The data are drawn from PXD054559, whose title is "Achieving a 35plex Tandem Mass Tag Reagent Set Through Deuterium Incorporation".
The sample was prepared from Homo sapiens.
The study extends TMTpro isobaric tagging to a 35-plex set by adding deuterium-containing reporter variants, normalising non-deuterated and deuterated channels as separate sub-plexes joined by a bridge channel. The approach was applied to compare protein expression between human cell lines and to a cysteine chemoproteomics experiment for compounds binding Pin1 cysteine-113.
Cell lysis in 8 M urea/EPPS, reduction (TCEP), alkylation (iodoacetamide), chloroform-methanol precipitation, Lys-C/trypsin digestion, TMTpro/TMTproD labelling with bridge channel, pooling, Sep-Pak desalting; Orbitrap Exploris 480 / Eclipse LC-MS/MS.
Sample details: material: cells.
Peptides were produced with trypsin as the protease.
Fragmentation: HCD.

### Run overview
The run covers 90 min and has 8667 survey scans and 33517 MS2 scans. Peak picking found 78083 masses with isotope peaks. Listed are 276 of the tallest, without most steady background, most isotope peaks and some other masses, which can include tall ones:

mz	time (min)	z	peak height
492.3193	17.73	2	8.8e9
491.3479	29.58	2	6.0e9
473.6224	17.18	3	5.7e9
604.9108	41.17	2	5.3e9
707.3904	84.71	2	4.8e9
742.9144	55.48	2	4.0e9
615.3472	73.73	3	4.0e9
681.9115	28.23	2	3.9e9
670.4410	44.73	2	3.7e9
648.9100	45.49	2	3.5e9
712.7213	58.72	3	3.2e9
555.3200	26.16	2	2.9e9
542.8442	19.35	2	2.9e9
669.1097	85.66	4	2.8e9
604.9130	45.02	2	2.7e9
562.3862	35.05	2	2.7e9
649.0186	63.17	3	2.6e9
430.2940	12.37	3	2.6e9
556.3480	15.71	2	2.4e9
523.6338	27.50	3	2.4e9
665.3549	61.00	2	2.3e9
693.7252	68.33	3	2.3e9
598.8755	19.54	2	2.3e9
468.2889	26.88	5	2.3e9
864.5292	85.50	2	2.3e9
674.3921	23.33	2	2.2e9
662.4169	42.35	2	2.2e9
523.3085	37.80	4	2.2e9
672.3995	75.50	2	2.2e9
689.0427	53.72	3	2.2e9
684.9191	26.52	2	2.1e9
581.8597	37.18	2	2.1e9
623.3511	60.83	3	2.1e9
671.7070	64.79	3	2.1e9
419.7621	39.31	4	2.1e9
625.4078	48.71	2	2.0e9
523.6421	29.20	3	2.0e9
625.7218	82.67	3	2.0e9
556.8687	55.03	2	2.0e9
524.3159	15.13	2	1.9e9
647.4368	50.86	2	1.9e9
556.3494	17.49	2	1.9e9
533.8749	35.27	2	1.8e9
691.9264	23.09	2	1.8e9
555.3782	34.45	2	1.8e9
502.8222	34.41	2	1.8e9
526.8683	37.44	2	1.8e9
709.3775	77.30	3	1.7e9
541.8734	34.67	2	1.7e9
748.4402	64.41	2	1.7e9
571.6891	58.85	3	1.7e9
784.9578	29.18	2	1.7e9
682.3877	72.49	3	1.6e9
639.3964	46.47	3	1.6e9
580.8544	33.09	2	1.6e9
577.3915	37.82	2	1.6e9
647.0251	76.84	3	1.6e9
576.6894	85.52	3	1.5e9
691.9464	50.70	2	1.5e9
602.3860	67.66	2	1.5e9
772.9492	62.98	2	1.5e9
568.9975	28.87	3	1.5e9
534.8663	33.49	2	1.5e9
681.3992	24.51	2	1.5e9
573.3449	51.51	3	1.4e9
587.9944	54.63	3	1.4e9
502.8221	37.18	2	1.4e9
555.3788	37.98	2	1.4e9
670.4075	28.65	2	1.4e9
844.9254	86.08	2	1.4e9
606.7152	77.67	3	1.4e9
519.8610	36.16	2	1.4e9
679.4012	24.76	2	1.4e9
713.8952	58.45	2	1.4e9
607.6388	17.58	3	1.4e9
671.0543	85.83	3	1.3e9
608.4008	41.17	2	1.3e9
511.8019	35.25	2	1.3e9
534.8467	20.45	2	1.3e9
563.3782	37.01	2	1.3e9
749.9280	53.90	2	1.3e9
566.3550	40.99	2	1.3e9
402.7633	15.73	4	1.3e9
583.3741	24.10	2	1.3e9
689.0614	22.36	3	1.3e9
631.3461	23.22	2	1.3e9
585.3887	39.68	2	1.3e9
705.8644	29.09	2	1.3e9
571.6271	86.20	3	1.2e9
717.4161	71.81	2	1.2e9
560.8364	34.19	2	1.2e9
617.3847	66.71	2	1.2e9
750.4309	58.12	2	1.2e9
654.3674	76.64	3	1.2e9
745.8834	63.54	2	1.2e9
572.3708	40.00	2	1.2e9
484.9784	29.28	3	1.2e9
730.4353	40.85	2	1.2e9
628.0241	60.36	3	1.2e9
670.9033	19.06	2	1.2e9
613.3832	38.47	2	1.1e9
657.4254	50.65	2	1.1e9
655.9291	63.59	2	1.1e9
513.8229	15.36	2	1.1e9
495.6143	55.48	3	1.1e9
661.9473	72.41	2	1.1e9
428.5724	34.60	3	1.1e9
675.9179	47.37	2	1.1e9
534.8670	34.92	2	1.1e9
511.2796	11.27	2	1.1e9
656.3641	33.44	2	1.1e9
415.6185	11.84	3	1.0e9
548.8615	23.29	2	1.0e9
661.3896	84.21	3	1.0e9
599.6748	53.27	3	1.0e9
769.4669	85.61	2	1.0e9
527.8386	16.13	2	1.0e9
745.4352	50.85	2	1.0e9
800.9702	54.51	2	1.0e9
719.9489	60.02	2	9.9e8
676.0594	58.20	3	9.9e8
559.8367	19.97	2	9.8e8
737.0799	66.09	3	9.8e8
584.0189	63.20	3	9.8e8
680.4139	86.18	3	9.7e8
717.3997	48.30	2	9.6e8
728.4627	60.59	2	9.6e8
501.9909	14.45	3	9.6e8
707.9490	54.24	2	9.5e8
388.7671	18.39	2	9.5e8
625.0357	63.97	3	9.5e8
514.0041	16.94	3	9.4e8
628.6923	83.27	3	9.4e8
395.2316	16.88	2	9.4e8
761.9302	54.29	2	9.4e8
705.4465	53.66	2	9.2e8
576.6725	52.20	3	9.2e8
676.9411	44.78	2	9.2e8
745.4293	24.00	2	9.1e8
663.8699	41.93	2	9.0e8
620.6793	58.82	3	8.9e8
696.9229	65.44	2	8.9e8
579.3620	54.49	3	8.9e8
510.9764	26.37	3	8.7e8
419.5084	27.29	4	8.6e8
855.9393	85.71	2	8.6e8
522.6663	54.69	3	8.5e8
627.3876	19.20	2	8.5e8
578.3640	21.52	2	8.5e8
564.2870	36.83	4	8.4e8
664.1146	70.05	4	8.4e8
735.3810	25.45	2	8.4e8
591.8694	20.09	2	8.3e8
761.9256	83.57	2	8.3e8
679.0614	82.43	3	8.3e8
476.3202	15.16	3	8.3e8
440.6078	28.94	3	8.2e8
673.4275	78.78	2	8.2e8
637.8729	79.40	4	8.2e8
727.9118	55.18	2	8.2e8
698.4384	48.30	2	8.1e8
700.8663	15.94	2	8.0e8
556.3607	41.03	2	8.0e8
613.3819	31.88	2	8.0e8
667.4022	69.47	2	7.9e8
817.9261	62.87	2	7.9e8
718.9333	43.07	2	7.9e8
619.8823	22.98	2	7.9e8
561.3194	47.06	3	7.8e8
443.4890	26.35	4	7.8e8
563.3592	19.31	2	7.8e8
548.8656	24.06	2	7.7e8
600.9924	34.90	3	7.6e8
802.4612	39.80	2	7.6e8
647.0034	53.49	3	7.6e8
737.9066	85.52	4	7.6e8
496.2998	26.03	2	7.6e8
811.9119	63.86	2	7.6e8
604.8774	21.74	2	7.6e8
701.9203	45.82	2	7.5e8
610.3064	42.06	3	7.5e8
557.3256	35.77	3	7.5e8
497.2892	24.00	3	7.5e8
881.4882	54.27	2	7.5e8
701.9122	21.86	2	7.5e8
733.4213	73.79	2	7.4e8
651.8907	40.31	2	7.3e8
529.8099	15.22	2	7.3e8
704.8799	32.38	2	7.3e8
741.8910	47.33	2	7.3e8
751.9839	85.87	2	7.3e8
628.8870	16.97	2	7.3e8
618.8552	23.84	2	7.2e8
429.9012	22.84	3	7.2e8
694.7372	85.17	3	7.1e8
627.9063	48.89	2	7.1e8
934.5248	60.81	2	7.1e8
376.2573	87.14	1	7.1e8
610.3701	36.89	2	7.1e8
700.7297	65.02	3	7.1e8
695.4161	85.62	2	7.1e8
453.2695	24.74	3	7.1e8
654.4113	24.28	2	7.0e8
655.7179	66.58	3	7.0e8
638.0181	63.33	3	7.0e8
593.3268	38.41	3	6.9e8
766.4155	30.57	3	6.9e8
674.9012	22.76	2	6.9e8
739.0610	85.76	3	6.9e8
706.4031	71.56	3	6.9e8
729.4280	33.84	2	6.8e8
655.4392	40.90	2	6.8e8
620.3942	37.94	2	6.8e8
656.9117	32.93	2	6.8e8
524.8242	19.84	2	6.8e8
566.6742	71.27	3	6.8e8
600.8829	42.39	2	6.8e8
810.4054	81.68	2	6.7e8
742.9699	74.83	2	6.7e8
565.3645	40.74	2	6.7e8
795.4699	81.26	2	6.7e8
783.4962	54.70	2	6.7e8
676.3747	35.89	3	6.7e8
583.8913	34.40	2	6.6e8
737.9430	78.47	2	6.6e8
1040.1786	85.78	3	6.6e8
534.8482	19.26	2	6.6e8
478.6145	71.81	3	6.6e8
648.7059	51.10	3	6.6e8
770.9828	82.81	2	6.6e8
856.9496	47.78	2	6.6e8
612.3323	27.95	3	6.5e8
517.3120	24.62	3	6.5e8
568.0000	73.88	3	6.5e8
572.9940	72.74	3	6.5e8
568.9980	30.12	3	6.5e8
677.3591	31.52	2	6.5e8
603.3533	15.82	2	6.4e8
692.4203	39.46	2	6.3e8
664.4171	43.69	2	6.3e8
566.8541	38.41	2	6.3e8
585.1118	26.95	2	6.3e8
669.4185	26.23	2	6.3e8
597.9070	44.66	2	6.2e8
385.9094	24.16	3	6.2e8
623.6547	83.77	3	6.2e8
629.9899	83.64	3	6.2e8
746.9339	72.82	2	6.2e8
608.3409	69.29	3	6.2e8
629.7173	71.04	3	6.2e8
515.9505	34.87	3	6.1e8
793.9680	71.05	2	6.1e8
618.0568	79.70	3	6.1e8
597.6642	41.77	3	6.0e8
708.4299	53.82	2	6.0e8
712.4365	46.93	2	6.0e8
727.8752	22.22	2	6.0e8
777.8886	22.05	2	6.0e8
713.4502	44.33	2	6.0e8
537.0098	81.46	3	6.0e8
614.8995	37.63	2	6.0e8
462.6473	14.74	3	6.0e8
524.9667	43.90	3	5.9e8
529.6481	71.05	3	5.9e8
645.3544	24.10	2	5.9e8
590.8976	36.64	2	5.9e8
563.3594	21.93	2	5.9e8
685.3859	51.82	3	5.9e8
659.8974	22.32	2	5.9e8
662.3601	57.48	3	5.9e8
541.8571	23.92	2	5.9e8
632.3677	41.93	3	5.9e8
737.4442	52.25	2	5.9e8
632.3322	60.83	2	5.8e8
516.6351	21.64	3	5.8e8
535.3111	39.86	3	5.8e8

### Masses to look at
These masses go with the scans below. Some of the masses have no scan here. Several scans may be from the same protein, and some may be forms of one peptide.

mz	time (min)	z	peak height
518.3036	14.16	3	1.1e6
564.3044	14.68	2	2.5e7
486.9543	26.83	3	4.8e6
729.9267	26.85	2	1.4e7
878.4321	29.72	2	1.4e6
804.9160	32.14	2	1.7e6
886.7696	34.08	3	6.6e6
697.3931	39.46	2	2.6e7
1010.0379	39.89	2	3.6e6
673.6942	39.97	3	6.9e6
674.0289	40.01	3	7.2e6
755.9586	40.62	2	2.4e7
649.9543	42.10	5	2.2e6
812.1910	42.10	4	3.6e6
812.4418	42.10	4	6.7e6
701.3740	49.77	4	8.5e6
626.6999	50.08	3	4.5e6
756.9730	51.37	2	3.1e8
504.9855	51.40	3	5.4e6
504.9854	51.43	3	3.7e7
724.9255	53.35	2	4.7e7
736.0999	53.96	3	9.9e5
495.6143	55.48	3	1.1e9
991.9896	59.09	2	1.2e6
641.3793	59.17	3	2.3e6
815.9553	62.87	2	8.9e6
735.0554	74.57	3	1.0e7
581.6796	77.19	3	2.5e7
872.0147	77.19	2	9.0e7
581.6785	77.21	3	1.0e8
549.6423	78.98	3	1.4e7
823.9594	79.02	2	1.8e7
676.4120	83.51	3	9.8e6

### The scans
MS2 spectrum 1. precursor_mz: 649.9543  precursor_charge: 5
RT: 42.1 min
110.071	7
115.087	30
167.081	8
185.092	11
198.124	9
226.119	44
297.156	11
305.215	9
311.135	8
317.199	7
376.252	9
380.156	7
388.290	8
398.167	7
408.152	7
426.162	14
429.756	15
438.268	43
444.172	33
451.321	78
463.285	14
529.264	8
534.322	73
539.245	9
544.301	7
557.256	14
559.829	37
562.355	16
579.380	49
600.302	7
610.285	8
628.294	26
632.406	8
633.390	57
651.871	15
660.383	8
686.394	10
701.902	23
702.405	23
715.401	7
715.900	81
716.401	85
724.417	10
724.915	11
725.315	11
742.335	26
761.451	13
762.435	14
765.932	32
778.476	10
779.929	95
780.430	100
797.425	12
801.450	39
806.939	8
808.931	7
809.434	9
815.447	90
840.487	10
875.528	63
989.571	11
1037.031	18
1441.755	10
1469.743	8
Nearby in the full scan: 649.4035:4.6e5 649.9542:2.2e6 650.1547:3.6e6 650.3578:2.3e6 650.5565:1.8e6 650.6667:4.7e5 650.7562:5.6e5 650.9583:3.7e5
Annotation:
- 780.430: b12 2+ 13C
- 779.929: b12 2+
- 815.447: b13 2+
- 716.401: b11 2+ 13C
- 715.900: b11 2+
- 451.321: y1
- 534.322: b3
- 875.528: y5
- 633.390: b4
- 579.380: y2
- 226.119: internal PQ
- 438.268: y5 2+
- 559.829: b8 2+
- 444.172: internal PSGSD
- 1037.031: b18 2+
- 562.355: y2-NH3
- 651.871: b10 2+
- 429.756: y5-NH3 2+
- 762.435: b5
- 463.285: b2
- 557.256: internal PSGSDL
- 761.451: y4-NH3
- 297.156: internal QAP
- 989.571: y6
- 185.092: internal PS
- 778.476: y4
- 305.215: intact tag
- 376.252: b1
- 809.434: y13 2+ 13C
- 198.124: internal PQ-CO
- 632.406: y3-H2O
- 806.939: b13-NH3 2+
- 167.081: internal PS-H2O
- 808.931: y13 2+
- 317.199: y3-NH3 2+
Leading candidate: [TMTpro]-ASAVESLRPSQQAPSGSDLANPQAQK[TMTpro] [confident]

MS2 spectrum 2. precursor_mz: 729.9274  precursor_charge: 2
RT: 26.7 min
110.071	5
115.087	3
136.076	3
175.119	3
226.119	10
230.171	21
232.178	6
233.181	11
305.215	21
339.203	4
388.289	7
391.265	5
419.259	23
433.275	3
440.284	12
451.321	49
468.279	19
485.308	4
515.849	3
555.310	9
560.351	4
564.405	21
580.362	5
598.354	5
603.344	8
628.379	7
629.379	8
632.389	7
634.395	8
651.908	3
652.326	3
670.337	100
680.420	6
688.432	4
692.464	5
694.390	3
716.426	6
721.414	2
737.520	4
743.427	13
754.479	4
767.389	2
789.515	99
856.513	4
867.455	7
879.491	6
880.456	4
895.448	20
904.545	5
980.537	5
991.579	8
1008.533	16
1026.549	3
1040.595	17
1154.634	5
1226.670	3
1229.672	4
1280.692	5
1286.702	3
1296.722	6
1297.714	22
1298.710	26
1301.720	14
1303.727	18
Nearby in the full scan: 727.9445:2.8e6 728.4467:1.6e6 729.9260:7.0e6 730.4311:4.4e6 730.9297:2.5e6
Annotation:
- 670.337: b3
- 789.515: y4
- 451.321: y1
- 305.215: intact tag
- 564.405: y2
- 895.448: b5
- 468.279: b1
- 1008.533: b6
- 440.284: a1
- 226.119: internal PQ
- 555.310: b2
- 991.579: y6
- 867.455: a5
- 692.464: y3
- 904.545: y5
- 980.537: a6
- 339.203: internal PQI
- 652.326: b3-H2O
- 136.076: imm. Y
- 767.389: b4
- 721.414: precursor-NH3 2+
Leading candidate: [TMTpro]-YSDPQIK[TMTpro] [confident]

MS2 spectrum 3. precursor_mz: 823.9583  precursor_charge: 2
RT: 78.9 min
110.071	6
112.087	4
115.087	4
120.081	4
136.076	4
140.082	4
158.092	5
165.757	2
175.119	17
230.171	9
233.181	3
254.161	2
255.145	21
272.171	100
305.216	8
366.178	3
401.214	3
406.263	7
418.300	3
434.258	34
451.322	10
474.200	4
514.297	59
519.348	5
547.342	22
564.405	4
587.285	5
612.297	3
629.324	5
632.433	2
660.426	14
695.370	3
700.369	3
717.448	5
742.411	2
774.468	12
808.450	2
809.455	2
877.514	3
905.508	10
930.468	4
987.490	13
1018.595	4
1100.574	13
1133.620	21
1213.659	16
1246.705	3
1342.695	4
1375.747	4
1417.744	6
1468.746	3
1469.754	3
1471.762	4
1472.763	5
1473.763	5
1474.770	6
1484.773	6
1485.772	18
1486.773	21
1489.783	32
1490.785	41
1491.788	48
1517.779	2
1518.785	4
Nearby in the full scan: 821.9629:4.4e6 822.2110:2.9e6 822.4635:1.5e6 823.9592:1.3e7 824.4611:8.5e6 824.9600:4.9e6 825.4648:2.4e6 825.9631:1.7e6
Annotation:
- 272.171: y2
- 514.297: y4
- 434.258: b1
- 547.342: b2
- 255.145: y2-NH3
- 1133.620: b8
- 175.119: y1
- 1213.659: y11
- 660.426: b3
- 987.490: y9
- 1100.574: y10
- 774.468: b5
- 905.508: b6
- 305.216: intact tag
- 406.263: a1
- 519.348: a2
- 158.092: y1-NH3
- 629.324: y5
- 717.448: b4
- 930.468: y8
- 112.087: imm. R-NH3
- 1375.747: b10
- 1018.595: b7
- 401.214: y3
- 877.514: a6
- 612.297: y5-NH3
- 1246.705: b9
- 632.433: a3
- 742.411: y6
- 254.161: y2-H2O
Leading candidate: [TMTpro]-EIIGGMLDIEPR [confident]

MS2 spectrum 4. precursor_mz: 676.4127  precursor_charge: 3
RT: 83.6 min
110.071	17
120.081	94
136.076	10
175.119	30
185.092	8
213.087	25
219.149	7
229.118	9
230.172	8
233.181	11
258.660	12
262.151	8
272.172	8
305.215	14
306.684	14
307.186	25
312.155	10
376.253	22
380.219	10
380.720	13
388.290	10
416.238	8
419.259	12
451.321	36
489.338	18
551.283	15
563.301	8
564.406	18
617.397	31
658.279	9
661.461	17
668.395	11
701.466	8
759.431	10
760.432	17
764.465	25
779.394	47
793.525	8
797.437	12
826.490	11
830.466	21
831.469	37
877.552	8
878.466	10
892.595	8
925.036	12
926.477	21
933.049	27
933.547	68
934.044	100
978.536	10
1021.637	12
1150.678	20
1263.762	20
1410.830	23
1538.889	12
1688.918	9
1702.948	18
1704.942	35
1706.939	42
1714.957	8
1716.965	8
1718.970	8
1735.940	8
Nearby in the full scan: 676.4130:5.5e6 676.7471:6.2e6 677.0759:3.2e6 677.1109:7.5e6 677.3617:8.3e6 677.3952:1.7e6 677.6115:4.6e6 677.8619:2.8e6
Annotation:
- 120.081: imm. F
- 617.397: b3
- 175.119: y1
- 764.465: b4
- 1410.830: y9
- 376.253: b1
- 1150.678: y7
- 1263.762: y8
- 489.338: b2
- 305.215: intact tag
- 1021.637: y6
- 1538.889: y10
- 826.490: y11 2+
- 877.552: b5
- 262.151: y2
- 793.525: y4
- 892.595: y5
Leading candidate: [TMTpro]-ALQFLEEVK[TMTpro]VSR [confident]

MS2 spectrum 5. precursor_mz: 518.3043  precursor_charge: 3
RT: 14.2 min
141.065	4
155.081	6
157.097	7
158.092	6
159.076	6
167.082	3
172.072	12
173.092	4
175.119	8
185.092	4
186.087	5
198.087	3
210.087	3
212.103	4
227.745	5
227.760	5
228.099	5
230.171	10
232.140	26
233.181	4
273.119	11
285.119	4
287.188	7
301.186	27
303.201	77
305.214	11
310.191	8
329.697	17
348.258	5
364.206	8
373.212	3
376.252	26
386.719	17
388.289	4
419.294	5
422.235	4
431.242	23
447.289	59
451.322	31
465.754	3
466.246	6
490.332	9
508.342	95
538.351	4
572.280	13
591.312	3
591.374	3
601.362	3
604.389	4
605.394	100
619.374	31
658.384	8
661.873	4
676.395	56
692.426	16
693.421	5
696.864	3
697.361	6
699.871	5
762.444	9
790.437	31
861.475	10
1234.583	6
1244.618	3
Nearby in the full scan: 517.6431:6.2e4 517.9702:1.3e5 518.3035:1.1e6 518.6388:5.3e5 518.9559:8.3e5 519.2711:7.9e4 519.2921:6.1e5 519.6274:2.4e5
Annotation:
- 605.394: y3
- 508.342: y2
- 303.201: y3 2+
- 447.289: b2
- 676.395: b5
- 790.437: b6
- 619.374: b4
- 451.322: y1
- 376.252: b1
- 692.426: y4
- 172.072: internal GN
- 305.214: intact tag
- 273.119: internal TGN
- 861.475: b7
- 762.444: a6
- 490.332: a3
- 658.384: b5-H2O
- 157.097: internal SP-CO
- 159.076: internal TG
- 158.092: internal NA-CO
- 155.081: internal PG
- 186.087: internal NA
- 348.258: a1
- 419.294: a2
- 185.092: internal SP
- 141.065: internal TG-H2O
- 173.092: internal AT
- 601.362: b4-H2O
- 591.374: a4
- 167.082: internal SP-H2O
Leading candidate: [TMTpro]-AAATGNASPGK[TMTpro] [confident]

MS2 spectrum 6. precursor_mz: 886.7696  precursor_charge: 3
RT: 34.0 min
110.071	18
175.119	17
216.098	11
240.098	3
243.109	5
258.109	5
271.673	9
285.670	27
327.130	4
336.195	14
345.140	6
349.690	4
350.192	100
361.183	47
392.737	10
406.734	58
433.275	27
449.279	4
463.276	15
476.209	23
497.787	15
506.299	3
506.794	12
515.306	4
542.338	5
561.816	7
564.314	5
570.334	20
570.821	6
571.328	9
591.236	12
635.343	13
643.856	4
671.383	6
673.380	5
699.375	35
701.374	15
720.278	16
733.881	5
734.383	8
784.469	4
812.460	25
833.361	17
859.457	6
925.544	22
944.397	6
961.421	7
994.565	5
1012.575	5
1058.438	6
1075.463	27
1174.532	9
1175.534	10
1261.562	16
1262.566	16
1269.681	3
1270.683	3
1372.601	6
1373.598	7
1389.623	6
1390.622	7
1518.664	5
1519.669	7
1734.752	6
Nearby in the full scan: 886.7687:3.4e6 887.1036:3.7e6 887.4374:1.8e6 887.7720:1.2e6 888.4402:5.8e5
Annotation:
- 350.192: b3 2+
- 406.734: b4 2+
- 361.183: y3
- 699.375: b3
- 1075.463: y9
- 433.275: b1
- 285.670: b2 2+
- 812.460: b4
- 476.209: y4
- 925.544: b5
- 570.334: b2
- 110.071: imm. H
- 175.119: y1
- 833.361: y7
- 720.278: y6
- 1262.566: y11 13C
- 1261.562: y11
- 463.276: b5 2+
- 497.787: b6-H2O 2+
- 635.343: b8 2+
- 591.236: y5
- 506.794: b6 2+
- 216.098: internal SQ
- 1175.534: y10 13C
- 1174.532: y10
- 734.383: b10-NH3 2+
- 561.816: b7-H2O 2+
- 961.421: y8
- 1390.622: y12 13C
- 1519.669: y13 13C
- 1373.598: y12-NH3 13C
- 570.821: b7 2+
- 1372.601: y12-NH3
- 1058.438: y9-NH3
- 944.397: y8-NH3
- 345.140: internal SQE
- 1389.623: y12
- 671.383: a3
- 994.565: b6-H2O
- 243.109: internal NQ
- 1012.575: b6
- 542.338: a2
- 258.109: internal QE
- 733.881: b10-H2O 2+
- 1518.664: y13
- 327.130: internal SQE-H2O
- 784.469: a4
- 1270.683: b8 13C
- 1269.681: b8
- 240.098: internal QE-H2O
Leading candidate: [TMTpro]-QHELLSQEQSVNQLEDDGER [confident]

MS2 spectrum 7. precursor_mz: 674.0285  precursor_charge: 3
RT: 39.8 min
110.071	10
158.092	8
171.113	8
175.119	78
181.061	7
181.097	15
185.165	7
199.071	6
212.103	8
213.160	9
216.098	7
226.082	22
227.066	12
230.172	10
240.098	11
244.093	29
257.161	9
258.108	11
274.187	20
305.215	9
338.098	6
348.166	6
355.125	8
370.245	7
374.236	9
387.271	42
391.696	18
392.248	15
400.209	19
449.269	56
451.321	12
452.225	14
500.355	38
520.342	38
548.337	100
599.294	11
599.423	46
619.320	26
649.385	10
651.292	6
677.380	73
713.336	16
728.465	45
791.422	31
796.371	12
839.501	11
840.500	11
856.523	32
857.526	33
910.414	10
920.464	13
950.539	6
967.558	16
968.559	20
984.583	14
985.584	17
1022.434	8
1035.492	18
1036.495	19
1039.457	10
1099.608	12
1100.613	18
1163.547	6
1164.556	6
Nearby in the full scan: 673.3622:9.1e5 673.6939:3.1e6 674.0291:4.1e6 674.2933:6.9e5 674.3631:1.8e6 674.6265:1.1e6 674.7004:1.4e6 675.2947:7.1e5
Annotation:
- 548.337: b3
- 175.119: y1
- 677.380: b4
- 449.269: b2
- 599.423: y5
- 728.465: y6
- 387.271: y3
- 500.355: y4
- 520.342: a3
- 857.526: y7 13C
- 856.523: y7
- 791.422: b5
- 244.093: internal EN
- 226.082: internal EN-H2O
- 968.559: y8-NH3 13C
- 274.187: y2
- 1036.495: b7 13C
- 1100.613: y9 13C
- 1035.492: b7
- 985.584: y8 13C
- 967.558: y8-NH3
- 392.248: b1
- 984.583: y8
- 920.464: b6
- 1099.608: y9
- 240.098: internal QE-H2O
- 840.500: y7-NH3 13C
- 839.501: y7-NH3
- 258.108: internal QE
- 649.385: a4
- 305.215: intact tag
- 257.161: y2-NH3
- 213.160: internal VI
- 158.092: y1-NH3
- 370.245: y3-NH3
- 185.165: internal VI-CO
- 216.098: internal EN-CO
- 1164.556: b8 13C
- 1163.547: b8
Leading candidate: [TMTpro]-SGVENEDQQEVILVR with an M+1 precursor [confident]

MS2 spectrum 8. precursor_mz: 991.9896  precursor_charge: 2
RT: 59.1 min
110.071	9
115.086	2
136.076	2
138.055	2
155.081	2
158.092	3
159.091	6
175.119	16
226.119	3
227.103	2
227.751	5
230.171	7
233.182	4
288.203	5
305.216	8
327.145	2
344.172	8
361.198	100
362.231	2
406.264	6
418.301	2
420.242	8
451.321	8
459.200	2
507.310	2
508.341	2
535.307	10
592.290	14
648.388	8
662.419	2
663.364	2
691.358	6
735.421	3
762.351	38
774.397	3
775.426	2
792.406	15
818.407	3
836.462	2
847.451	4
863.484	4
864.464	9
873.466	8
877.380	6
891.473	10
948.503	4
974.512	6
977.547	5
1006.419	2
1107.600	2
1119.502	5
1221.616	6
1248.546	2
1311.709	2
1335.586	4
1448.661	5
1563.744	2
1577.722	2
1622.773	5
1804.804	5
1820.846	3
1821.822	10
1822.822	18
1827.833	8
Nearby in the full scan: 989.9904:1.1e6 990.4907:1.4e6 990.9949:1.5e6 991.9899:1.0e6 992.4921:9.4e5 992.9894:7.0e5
Annotation:
- 361.198: y2
- 762.351: y7
- 175.119: y1
- 535.307: b2
- 864.464: b5
- 648.388: b3
- 305.216: intact tag
- 344.172: y2-NH3
- 877.380: y8
- 406.264: b1
- 159.091: imm. W
- 1221.616: b8
- 1119.502: y10
- 1622.773: b13
- 1448.661: y13
- 977.547: b6
- 1335.586: y12
- 735.421: b4
- 158.092: y1-NH3
- 836.462: a5
- 1577.722: y14
- 1248.546: y11
- 507.310: a2
- 1006.419: y9
- 459.200: y3-NH3
Leading candidate: [TMTpro]-TELSELEDGSAADWR [confident]

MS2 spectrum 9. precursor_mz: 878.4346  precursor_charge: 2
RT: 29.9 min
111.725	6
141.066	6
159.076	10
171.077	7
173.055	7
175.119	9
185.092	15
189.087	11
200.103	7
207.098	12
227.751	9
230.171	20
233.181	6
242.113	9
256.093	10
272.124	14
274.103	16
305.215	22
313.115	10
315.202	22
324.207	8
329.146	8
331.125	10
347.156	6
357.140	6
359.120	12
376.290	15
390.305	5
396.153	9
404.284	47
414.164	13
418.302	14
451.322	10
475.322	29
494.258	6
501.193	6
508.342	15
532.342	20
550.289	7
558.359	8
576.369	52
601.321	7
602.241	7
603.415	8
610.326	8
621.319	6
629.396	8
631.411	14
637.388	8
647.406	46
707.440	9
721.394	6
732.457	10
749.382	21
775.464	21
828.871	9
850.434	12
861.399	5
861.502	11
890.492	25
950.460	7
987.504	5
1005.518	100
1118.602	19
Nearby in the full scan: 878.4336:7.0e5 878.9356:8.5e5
Annotation:
- 1005.518: b7
- 576.369: b3
- 404.284: b1
- 647.406: b4
- 475.322: b2
- 890.492: b6
- 305.215: intact tag
- 775.464: b5
- 1118.602: b8
- 274.103: internal TGD
- 376.290: a1
- 207.098: y2
- 359.120: internal QDD
- 189.087: y2-H2O
- 159.076: internal TG
- 256.093: internal TGD-H2O
- 331.125: internal TGDG
- 558.359: b3-H2O
- 629.396: b4-H2O
- 200.103: internal AQ
- 173.055: internal GD
- 347.156: y4-H2O
- 141.066: internal TG-H2O
- 987.504: b7-H2O
Leading candidate: [TMTpro]-VATAQDDITGDGTTS [confident]

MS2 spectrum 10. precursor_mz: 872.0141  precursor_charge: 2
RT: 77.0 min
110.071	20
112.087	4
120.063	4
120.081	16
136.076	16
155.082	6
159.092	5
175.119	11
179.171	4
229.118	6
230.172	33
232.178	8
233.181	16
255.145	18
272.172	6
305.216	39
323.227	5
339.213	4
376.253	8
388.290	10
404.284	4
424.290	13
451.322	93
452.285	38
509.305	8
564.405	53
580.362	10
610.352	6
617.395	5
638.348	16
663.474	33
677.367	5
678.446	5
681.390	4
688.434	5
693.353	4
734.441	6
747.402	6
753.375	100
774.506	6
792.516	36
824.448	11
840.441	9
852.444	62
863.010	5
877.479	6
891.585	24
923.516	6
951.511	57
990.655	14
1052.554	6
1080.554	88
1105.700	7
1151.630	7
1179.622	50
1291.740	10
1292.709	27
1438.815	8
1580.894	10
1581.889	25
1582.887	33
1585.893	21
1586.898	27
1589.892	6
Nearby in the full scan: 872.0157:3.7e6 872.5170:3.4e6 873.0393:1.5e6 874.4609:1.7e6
Annotation:
- 753.375: b4
- 451.322: y1
- 1080.554: b7
- 852.444: b5
- 951.511: b6
- 564.405: y2
- 1179.622: b8
- 305.216: intact tag
- 452.285: b1
- 792.516: y4
- 663.474: y3
- 1292.709: b9
- 891.585: y5
- 638.348: b3
- 120.081: imm. F
- 990.655: y6
- 424.290: a1
- 824.448: a5
- 1291.740: y9
- 509.305: b2
- 1151.630: a8
- 923.516: a6
- 610.352: a3
- 774.506: y4-H2O
- 229.118: internal VE
- 1052.554: a7
- 863.010: precursor-H2O 2+
Leading candidate: [TMTpro]-FGEDVVEVIK[TMTpro] [confident]

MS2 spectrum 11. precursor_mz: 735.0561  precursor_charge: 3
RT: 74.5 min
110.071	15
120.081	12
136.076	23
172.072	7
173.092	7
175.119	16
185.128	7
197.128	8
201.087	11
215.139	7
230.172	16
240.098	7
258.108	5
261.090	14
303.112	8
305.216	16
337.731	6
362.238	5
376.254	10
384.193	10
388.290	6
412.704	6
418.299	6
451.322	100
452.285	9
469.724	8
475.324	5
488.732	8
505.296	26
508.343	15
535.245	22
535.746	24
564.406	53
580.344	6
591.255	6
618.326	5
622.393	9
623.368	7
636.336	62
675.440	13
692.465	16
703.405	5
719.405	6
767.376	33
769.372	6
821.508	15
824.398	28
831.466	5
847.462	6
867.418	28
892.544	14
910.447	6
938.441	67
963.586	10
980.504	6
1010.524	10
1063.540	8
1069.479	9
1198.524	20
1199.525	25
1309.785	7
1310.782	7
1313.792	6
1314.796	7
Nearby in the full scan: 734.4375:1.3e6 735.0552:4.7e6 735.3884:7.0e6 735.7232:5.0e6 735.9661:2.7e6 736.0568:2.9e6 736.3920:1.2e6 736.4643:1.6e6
Annotation:
- 451.322: y1
- 938.441: b6
- 636.336: b3
- 564.406: y2
- 767.376: b4
- 824.398: b5
- 505.296: b2
- 1199.525: b8 13C
- 1198.524: b8
- 305.216: intact tag
- 692.465: y3
- 821.508: y4
- 892.544: y5
- 261.090: internal EM
- 675.440: y3-NH3
- 201.087: internal AE
- 376.254: b1
- 1069.479: b7
- 303.112: internal MGN
- 172.072: internal GN
- 240.098: internal EQ-H2O
- 185.128: internal LA
- 173.092: internal AE-CO
- 910.447: a6
- 618.326: b3-H2O
- 258.108: internal EQ
Leading candidate: [TMTpro]-AEMMGNMELAEQLK[TMTpro] [confident]

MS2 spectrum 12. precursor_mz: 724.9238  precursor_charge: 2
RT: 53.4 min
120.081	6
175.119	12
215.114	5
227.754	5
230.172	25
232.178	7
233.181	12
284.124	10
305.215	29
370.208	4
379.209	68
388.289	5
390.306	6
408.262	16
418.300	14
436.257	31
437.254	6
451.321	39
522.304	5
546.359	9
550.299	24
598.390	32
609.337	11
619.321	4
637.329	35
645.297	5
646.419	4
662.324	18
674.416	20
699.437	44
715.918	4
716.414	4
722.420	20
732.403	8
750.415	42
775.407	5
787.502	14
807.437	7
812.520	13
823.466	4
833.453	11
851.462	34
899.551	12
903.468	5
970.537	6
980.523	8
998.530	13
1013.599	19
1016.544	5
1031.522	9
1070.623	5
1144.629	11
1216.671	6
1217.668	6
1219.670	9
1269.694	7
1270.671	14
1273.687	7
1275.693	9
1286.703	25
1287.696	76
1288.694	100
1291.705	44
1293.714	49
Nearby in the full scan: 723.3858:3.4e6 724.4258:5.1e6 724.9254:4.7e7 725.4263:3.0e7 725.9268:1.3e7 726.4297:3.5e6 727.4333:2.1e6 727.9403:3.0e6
Annotation:
- 699.437: y3
- 750.415: b4
- 451.321: y1
- 637.329: b3
- 851.462: b5
- 598.390: y2
- 436.257: b1
- 305.215: intact tag
- 550.299: b2
- 722.420: a4
- 1013.599: y6
- 408.262: a1
- 812.520: y4
- 998.530: b6
- 899.551: y5
- 609.337: a3
- 833.453: b5-H2O
- 980.523: b6-H2O
- 732.403: b4-H2O
- 970.537: a6
- 120.081: imm. F
- 522.304: a2
- 619.321: b3-H2O
- 716.414: precursor-NH3 2+
- 715.918: precursor-H2O 2+
- 823.466: a5
Leading candidate: [TMTpro]-MNSLTFK[TMTpro] [confident]

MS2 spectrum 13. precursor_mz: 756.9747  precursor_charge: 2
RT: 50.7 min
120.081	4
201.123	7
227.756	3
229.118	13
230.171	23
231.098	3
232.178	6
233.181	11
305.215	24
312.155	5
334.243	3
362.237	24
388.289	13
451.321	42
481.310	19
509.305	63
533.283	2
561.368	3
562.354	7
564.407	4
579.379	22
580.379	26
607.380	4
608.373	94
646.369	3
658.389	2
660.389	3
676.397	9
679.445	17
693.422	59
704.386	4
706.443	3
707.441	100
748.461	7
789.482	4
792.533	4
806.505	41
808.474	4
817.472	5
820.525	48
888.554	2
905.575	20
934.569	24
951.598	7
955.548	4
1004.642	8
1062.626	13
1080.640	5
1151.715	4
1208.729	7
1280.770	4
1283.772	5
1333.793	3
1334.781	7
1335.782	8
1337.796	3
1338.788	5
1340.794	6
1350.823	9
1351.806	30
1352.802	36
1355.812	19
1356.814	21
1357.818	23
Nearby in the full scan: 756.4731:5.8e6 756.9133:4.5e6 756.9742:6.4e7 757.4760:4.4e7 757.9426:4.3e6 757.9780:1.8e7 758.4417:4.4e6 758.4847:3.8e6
Annotation:
- 707.441: b4
- 608.373: b3
- 509.305: b2
- 693.422: y3
- 820.525: b5
- 451.321: y1
- 806.505: y4
- 580.379: a3
- 362.237: b1
- 934.569: b6
- 305.215: intact tag
- 579.379: y2
- 905.575: y5
- 481.310: a2
- 679.445: a4
- 1062.626: b7
- 676.397: y3-NH3
- 1004.642: y6
- 748.461: precursor-NH3 2+
- 562.354: y2-NH3
- 789.482: y4-NH3
- 120.081: imm. F
- 792.533: a5
- 1151.715: y7
- 334.243: a1
- 561.368: y2-H2O
- 888.554: y5-NH3
Leading candidate: [TMTpro]-GFVVINQK[TMTpro] [confident]

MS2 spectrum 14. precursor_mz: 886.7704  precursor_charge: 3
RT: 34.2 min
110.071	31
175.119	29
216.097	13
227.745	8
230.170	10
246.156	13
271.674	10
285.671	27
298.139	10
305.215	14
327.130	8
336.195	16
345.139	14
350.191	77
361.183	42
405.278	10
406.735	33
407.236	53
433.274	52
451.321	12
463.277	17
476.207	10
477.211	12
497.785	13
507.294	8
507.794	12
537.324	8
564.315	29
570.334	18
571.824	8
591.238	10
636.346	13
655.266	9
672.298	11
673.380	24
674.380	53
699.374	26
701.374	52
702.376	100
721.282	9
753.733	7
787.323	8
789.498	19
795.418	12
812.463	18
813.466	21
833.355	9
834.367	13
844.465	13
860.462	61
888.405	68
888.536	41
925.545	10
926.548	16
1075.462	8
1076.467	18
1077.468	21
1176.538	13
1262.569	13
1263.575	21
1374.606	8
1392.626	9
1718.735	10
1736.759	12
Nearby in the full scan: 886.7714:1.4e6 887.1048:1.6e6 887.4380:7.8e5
The same precursor as scan 6 and at about the same time. Recurring here: scan 6's b5, b5 2+, y1, y3, y4, y5, y7 and y9.
Annotation:
- 350.191: b3 2+
- 433.274: b1
- 361.183: y3
- 406.735: b4 2+
- 110.071: imm. H
- 175.119: y1
- 285.671: b2 2+
- 699.374: b3
- 812.463: b4
- 570.334: b2
- 463.277: b5 2+
- 305.215: intact tag
- 345.139: internal SQE
- 497.785: b6-H2O 2+
- 476.207: y4
- 591.238: y5
- 405.278: a1
- 925.545: b5
- 833.355: y7
- 327.130: internal SQE-H2O
- 1075.462: y9
Leading candidate: [TMTpro]-QHELLSQEQSVNQLEDDGER [confident]

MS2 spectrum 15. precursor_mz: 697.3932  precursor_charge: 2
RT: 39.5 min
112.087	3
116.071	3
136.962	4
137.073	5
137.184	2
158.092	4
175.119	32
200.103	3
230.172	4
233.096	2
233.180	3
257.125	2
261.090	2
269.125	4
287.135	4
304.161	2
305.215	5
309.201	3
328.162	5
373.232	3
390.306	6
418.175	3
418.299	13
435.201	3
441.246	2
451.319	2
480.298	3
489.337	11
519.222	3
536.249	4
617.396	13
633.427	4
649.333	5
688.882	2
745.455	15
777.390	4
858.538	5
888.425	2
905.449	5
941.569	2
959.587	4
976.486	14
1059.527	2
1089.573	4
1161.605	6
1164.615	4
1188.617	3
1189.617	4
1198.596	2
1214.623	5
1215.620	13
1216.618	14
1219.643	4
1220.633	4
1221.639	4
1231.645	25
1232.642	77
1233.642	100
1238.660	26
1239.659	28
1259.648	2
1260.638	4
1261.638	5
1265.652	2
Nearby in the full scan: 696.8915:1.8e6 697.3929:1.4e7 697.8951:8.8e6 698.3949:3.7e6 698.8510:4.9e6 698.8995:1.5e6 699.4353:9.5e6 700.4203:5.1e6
Annotation:
- 175.119: y1
- 745.455: b4
- 976.486: y8
- 617.396: b3
- 418.299: b1
- 489.337: b2
- 390.306: a1
- 305.215: intact tag
- 858.538: b5
- 649.333: y5
- 328.162: internal AQQ
- 905.449: y7
- 536.249: y4
- 777.390: y6
- 287.135: y2-NH3
- 959.587: b6
- 158.092: y1-NH3
- 112.087: imm. R-NH3
- 435.201: y3
- 418.175: y3-NH3
- 519.222: y4-NH3
- 304.161: y2
- 941.569: b6-H2O
- 888.425: y7-NH3
- 688.882: precursor-NH3 2+
- 441.246: internal AQQL
Leading candidate: [TMTpro]-LAQQLTMER [confident]

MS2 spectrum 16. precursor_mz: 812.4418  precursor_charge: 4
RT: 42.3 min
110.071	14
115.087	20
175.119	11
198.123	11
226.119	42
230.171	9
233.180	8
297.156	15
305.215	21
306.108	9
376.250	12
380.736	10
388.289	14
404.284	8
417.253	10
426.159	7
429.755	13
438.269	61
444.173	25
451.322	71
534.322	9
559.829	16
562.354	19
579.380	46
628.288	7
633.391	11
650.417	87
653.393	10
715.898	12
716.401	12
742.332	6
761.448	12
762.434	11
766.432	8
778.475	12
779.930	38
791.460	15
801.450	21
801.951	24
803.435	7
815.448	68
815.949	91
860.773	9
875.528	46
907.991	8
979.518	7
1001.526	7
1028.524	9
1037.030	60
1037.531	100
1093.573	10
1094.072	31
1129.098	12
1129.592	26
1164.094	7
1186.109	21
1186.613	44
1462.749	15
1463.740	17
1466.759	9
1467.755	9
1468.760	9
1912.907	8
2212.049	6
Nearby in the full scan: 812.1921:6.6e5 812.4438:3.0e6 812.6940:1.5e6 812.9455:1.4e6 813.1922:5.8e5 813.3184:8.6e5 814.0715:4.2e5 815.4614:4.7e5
Annotation:
- 1037.531: b18 2+ 13C
- 815.949: b13 2+ 13C
- 650.417: y3
- 451.322: y1
- 815.448: b13 2+
- 438.269: y5 2+
- 1037.030: b18 2+
- 579.380: y2
- 875.528: y5
- 1186.613: b21 2+ 13C
- 226.119: internal PQ
- 779.930: b12 2+
- 1094.072: b19 2+ 13C
- 1129.592: b20 2+ 13C
- 444.173: internal PSGSD
- 305.215: intact tag
- 1186.109: b21 2+
- 562.354: y2-NH3
- 559.829: b8 2+
- 297.156: internal QAP
- 429.755: y5-NH3 2+
- 778.475: y4
- 1129.098: b20 2+
- 716.401: b11 2+ 13C
- 715.898: b11 2+
- 376.250: b1
- 761.448: y4-NH3
- 633.391: b4
- 762.434: b5
- 198.123: internal PQ-CO
- 1093.573: b19 2+
- 1028.524: b18-NH3 2+
- 534.322: b3
- 979.518: b17 2+
Leading candidate: [TMTpro]-ASAVESLRPSQQAPSGSDLANPQAQK[TMTpro] with an M+1 precursor [confident]

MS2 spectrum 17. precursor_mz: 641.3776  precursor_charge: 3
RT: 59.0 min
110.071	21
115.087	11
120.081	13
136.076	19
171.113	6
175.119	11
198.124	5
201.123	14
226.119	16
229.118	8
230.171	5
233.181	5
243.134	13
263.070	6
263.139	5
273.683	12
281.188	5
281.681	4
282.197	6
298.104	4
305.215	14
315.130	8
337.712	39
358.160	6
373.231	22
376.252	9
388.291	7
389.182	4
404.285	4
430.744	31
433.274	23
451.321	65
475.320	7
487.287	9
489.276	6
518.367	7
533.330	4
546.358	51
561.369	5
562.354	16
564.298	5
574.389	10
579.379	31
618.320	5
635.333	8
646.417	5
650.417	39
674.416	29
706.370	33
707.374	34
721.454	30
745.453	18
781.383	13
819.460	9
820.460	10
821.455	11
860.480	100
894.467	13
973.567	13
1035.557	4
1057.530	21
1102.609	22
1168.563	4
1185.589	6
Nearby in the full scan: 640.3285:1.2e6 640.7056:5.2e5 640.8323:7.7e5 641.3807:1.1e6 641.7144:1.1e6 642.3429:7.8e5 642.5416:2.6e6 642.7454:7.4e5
Annotation:
- 860.480: b6
- 451.321: y1
- 546.358: b3
- 650.417: y3
- 579.379: y2
- 721.454: y4
- 674.416: b4
- 433.274: b2
- 1102.609: b8
- 745.453: b5
- 562.354: y2-NH3
- 201.123: internal DL-CO
- 305.215: intact tag
- 243.134: internal LE
- 973.567: b7
- 376.252: b1
- 229.118: internal DL
- 315.130: internal QAD
- 518.367: a3
- 171.113: internal GL
- 358.160: internal DLE
- 561.369: y2-H2O
- 281.681: y2-NH3 2+
Leading candidate: [TMTpro]-AGLQADLEVAAQK[TMTpro] [confident]

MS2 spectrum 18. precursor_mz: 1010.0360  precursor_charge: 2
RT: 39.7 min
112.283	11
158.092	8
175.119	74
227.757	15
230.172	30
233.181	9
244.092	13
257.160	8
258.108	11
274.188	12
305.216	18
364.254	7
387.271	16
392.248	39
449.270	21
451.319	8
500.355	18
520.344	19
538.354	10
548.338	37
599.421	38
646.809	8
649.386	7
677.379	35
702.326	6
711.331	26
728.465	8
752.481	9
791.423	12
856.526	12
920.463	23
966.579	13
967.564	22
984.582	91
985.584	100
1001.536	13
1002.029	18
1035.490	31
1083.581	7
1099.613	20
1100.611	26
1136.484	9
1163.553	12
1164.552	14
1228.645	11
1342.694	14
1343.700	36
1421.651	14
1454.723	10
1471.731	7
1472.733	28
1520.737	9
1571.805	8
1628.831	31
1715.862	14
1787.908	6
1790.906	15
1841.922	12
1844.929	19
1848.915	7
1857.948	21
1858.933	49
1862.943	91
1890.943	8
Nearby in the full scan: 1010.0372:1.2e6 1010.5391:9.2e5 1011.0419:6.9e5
Annotation:
- 985.584: y8 13C
- 984.582: y8
- 175.119: y1
- 392.248: b1
- 599.421: y5
- 548.338: b3
- 677.379: b4
- 1035.490: b7
- 1100.611: y9 13C
- 920.463: b6
- 967.564: y8-NH3
- 449.270: b2
- 1099.613: y9
- 1844.929: b14
- 520.344: a3
- 500.355: y4
- 1002.029: precursor-NH3 2+ 13C
- 305.216: intact tag
- 387.271: y3
- 1164.552: b8 13C
- 1342.694: y11
- 1001.536: precursor-NH3 2+
- 966.579: y8-H2O
- 244.092: internal EN
- 791.423: b5
- 274.188: y2
- 1163.553: b8
- 856.526: y7
- 1228.645: y10
- 258.108: internal QE
- 1454.723: y12-NH3
- 728.465: y6
- 257.160: y2-NH3
- 158.092: y1-NH3
- 649.386: a4
- 1471.731: y12
- 364.254: a1
Leading candidate: [TMTpro]-SGVENEDQQEVILVR [confident]

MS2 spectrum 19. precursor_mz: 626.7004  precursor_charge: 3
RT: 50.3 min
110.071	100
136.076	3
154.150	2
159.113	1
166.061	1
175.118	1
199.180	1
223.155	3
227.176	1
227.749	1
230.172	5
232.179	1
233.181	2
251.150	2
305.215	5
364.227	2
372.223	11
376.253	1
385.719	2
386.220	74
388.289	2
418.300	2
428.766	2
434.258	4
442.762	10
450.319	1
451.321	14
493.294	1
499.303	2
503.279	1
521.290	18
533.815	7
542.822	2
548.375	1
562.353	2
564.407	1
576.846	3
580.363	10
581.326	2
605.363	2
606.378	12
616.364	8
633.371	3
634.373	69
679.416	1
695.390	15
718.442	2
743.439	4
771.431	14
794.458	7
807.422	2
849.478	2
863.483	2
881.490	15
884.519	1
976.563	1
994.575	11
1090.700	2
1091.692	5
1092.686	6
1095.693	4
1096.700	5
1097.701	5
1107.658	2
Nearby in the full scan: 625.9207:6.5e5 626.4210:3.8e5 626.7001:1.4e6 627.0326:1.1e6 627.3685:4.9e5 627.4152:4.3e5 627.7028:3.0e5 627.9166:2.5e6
Annotation:
- 110.071: imm. H
- 386.220: b4 2+
- 634.373: b3
- 521.290: b2
- 881.490: y5
- 695.390: y3
- 451.321: y1
- 771.431: b4
- 606.378: a3
- 994.575: y6
- 580.363: y2
- 442.762: b5 2+
- 616.364: b3-H2O
- 533.815: b7-H2O 2+
- 794.458: y4
- 305.215: intact tag
- 434.258: b1
- 743.439: a4
- 223.155: internal IH-CO
- 542.822: b7 2+
- 499.303: b6 2+
- 562.353: y2-H2O
- 251.150: internal IH
- 863.483: y5-H2O
- 1107.658: y7
- 884.519: b5
- 503.279: b2-H2O
- 199.180: internal IL-CO
- 976.563: y6-H2O
- 227.176: internal IL
- 493.294: a2
Leading candidate: [TMTpro]-ESIHILSVDEK[TMTpro] [confident]

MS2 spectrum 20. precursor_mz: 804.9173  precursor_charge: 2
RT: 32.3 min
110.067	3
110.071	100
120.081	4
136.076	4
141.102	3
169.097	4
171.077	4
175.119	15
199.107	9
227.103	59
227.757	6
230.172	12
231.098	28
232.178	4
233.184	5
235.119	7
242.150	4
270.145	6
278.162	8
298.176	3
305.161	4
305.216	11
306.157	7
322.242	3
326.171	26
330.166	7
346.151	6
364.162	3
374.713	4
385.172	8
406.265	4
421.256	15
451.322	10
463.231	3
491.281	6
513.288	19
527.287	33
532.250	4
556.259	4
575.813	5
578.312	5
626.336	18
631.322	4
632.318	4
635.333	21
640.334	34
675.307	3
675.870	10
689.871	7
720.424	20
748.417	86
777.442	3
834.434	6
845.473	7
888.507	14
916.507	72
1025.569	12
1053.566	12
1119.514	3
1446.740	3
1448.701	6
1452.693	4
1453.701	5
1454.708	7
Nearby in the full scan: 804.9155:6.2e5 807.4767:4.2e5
Annotation:
- 110.071: imm. H
- 748.417: b5
- 916.507: b7
- 227.103: internal PE
- 640.334: b10 2+
- 527.287: b8 2+
- 231.098: y2
- 326.171: internal PEV
- 635.333: b4
- 720.424: a5
- 888.507: a7
- 1053.566: b8
- 1025.569: a8
- 305.216: intact tag
- 199.107: internal PE-CO
- 845.473: b6
- 306.157: internal PAH
- 689.871: b11 2+
- 235.119: internal HP
- 330.166: y3
- 491.281: b2
- 346.151: internal HPE-H2O
- 578.312: b3
- 575.813: b9 2+
- 631.322: internal PAHPEV
- 532.250: internal PAHPE
- 556.259: y5
- 169.097: internal PA
- 463.231: internal HPEV
- 364.162: internal HPE
- 675.307: y6-H2O
- 141.102: internal PA-CO
Leading candidate: [TMTpro]-GESGLPAHPEVPD [confident]

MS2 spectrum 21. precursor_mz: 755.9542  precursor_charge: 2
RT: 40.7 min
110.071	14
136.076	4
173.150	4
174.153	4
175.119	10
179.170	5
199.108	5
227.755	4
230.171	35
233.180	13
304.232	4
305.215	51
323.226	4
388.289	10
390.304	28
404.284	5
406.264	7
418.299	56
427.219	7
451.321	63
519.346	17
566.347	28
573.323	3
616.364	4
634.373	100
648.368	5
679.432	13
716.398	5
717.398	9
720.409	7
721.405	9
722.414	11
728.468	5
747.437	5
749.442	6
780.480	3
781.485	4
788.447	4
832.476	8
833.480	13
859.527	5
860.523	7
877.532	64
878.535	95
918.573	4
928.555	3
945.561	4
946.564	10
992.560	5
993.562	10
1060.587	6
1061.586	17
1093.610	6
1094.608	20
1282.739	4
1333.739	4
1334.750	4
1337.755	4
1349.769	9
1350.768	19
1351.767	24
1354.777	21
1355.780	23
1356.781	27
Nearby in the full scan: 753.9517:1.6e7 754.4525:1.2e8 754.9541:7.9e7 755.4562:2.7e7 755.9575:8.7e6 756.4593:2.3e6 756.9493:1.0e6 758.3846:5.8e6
Annotation:
- 634.373: b3
- 877.532: y5
- 451.321: y1
- 418.299: b1
- 305.215: intact tag
- 390.304: a1
- 566.347: y2
- 519.346: b2
- 679.432: y3
- 832.476: b5
- 427.219: internal DPTI
- 1060.587: b7
- 1093.610: y7
- 199.108: internal PT
- 992.560: y6
- 747.437: precursor-NH3 2+
- 859.527: y5-H2O
- 945.561: b6
- 616.364: b3-H2O
- 780.480: y4
Leading candidate: [TMTpro]-ITDPTIDK[TMTpro] [confident]

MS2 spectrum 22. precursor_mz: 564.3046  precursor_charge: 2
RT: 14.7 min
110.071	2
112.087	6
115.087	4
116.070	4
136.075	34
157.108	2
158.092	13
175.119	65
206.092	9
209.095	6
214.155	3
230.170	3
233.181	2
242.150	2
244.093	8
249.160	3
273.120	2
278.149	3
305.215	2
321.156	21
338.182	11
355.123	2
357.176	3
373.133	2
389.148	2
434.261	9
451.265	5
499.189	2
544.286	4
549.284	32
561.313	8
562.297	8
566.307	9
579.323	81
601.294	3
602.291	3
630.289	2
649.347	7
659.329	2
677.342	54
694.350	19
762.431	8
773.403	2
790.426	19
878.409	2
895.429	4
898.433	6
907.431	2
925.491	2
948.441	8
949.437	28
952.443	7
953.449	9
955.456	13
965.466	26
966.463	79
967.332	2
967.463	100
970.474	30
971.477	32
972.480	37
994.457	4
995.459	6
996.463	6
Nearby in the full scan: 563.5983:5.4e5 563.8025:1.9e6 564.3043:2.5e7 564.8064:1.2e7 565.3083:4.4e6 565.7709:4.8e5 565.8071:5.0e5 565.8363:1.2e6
Annotation:
- 175.119: y1
- 677.342: b4
- 136.075: imm. Y
- 321.156: y2-NH3
- 694.350: y6
- 790.426: b5
- 158.092: y1-NH3
- 338.182: y2
- 434.261: b1
- 244.093: internal EGG
- 762.431: a5
- 649.347: a4
- 112.087: imm. R-NH3
- 451.265: y3
- 357.176: internal EGGL
- 305.215: intact tag
- 157.108: y1-H2O
- 659.329: b4-H2O
Leading candidate: [TMTpro]-EEGGLYR [likely]

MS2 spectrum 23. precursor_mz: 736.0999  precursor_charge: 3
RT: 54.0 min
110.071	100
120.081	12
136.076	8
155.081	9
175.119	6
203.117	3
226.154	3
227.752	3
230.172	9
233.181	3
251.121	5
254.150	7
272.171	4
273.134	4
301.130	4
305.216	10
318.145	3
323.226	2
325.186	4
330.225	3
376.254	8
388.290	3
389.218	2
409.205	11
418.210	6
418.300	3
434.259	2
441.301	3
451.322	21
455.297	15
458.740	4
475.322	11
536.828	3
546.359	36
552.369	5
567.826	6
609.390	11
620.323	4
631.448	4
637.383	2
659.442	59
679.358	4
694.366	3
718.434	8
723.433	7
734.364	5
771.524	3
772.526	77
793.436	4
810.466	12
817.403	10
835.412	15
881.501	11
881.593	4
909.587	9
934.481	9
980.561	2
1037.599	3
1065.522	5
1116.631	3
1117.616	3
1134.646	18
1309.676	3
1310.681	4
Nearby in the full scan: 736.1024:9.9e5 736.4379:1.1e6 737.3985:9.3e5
Annotation:
- 110.071: imm. H
- 772.526: b5
- 659.442: b4
- 546.359: b3
- 451.322: y1
- 1134.646: y9
- 455.297: b6 2+
- 810.466: y5
- 609.390: y3
- 881.501: y6
- 475.322: b2
- 305.216: intact tag
- 155.081: internal PG
- 909.587: b6
- 136.076: imm. Y
- 376.254: b1
- 723.433: y4
- 254.150: internal PGV
- 567.826: y9 2+
- 552.369: y2
- 273.134: internal HY-CO
- 301.130: internal HY
- 881.593: a6
- 793.436: y5-NH3
- 325.186: internal PGVA
- 631.448: a4
- 536.828: b7 2+
- 1037.599: y8
- 1117.616: y9-NH3
- 1116.631: y9-H2O
- 318.145: internal YPG
Leading candidate: [TMTpro]-AVAILHYPGVASNGTK[TMTpro] [confident]

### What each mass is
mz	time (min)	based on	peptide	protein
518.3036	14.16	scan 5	[TMTpro]-AAATGNASPGK[TMTpro]	KDM1B
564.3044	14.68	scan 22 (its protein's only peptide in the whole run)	[TMTpro]-EEGGLYR (uncertain)	MSTO1, if the peptide is right (rests on one peptide)
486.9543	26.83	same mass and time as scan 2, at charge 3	[TMTpro]-YSDPQIK[TMTpro]	DOCK7
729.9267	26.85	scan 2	[TMTpro]-YSDPQIK[TMTpro]	DOCK7
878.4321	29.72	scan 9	[TMTpro]-VATAQDDITGDGTTS	CCT6A
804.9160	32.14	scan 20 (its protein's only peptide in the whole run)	[TMTpro]-GESGLPAHPEVPD	LIMK1 (rests on one peptide)
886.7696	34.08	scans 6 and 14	[TMTpro]-QHELLSQEQSVNQLEDDGER	EVPL
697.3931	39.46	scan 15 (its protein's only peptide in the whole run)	[TMTpro]-LAQQLTMER	FAM114A1 (rests on one peptide)
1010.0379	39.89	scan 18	[TMTpro]-SGVENEDQQEVILVR	CWF19L2
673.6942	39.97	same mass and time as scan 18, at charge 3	[TMTpro]-SGVENEDQQEVILVR	CWF19L2
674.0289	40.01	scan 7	[TMTpro]-SGVENEDQQEVILVR with an M+1 precursor	CWF19L2
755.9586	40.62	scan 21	[TMTpro]-ITDPTIDK[TMTpro]	KDM1B
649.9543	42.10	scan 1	[TMTpro]-ASAVESLRPSQQAPSGSDLANPQAQK[TMTpro]	EVPL
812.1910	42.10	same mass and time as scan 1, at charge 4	[TMTpro]-ASAVESLRPSQQAPSGSDLANPQAQK[TMTpro]	EVPL
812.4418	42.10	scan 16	[TMTpro]-ASAVESLRPSQQAPSGSDLANPQAQK[TMTpro] with an M+1 precursor	EVPL
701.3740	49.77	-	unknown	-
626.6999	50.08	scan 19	[TMTpro]-ESIHILSVDEK[TMTpro]	CWF19L2
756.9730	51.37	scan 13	[TMTpro]-GFVVINQK[TMTpro]	CCT6A (or a close relative)
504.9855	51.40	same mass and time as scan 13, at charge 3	[TMTpro]-GFVVINQK[TMTpro]	CCT6A (or a close relative)
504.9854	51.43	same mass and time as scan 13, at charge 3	[TMTpro]-GFVVINQK[TMTpro]	CCT6A (or a close relative)
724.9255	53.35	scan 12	[TMTpro]-MNSLTFK[TMTpro]	DOCK7
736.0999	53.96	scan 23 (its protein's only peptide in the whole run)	[TMTpro]-AVAILHYPGVASNGTK[TMTpro]	CITED1 (rests on one peptide)
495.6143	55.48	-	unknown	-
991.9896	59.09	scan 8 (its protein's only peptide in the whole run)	[TMTpro]-TELSELEDGSAADWR	ETV3 (rests on one peptide)
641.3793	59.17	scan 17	[TMTpro]-AGLQADLEVAAQK[TMTpro]	EVPL
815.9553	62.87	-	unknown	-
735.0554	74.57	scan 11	[TMTpro]-AEMMGNMELAEQLK[TMTpro]	CWF19L2
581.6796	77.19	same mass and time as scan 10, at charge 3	[TMTpro]-FGEDVVEVIK[TMTpro]	DOCK7
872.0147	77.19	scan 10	[TMTpro]-FGEDVVEVIK[TMTpro]	DOCK7
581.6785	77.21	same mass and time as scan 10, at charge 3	[TMTpro]-FGEDVVEVIK[TMTpro]	DOCK7
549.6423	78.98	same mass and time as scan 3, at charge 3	[TMTpro]-EIIGGMLDIEPR	CWF19L2
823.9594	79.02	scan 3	[TMTpro]-EIIGGMLDIEPR	CWF19L2
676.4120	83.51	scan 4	[TMTpro]-ALQFLEEVK[TMTpro]VSR	CCT6A

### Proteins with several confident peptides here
- Scans 1, 6, 14, 16 and 17: 3 peptides of Envoplakin (EVPL, Q92817). These scans cover residues 273-292, 501-526 and 987-999 of its 2033 residues.
- Scans 2, 10 and 12: 3 peptides of Dedicator of cytokinesis protein 7 (DOCK7, Q96N67). These scans cover residues 1229-1235, 1381-1387 and 1885-1894 of its 2140 residues.
- Scans 3, 7, 11, 18 and 19: 4 peptides of CWF19-like protein 2 (CWF19L2, Q2TBE0). These scans cover residues 483-493, 503-516, 536-550 and 848-859 of its 894 residues.
- Scans 4, 9 and 13: 3 peptides of T-complex protein 1 subunit zeta (CCT6A, P40227). These scans cover residues 80-94, 130-141 and 288-295 of its 531 residues. 1 of the peptides could also come from a close relative.
- Scans 5 and 21: 2 peptides of Lysine-specific histone demethylase 2 (KDM1B, Q8NB78). These scans cover residues 240-250 and 474-481 of its 822 residues.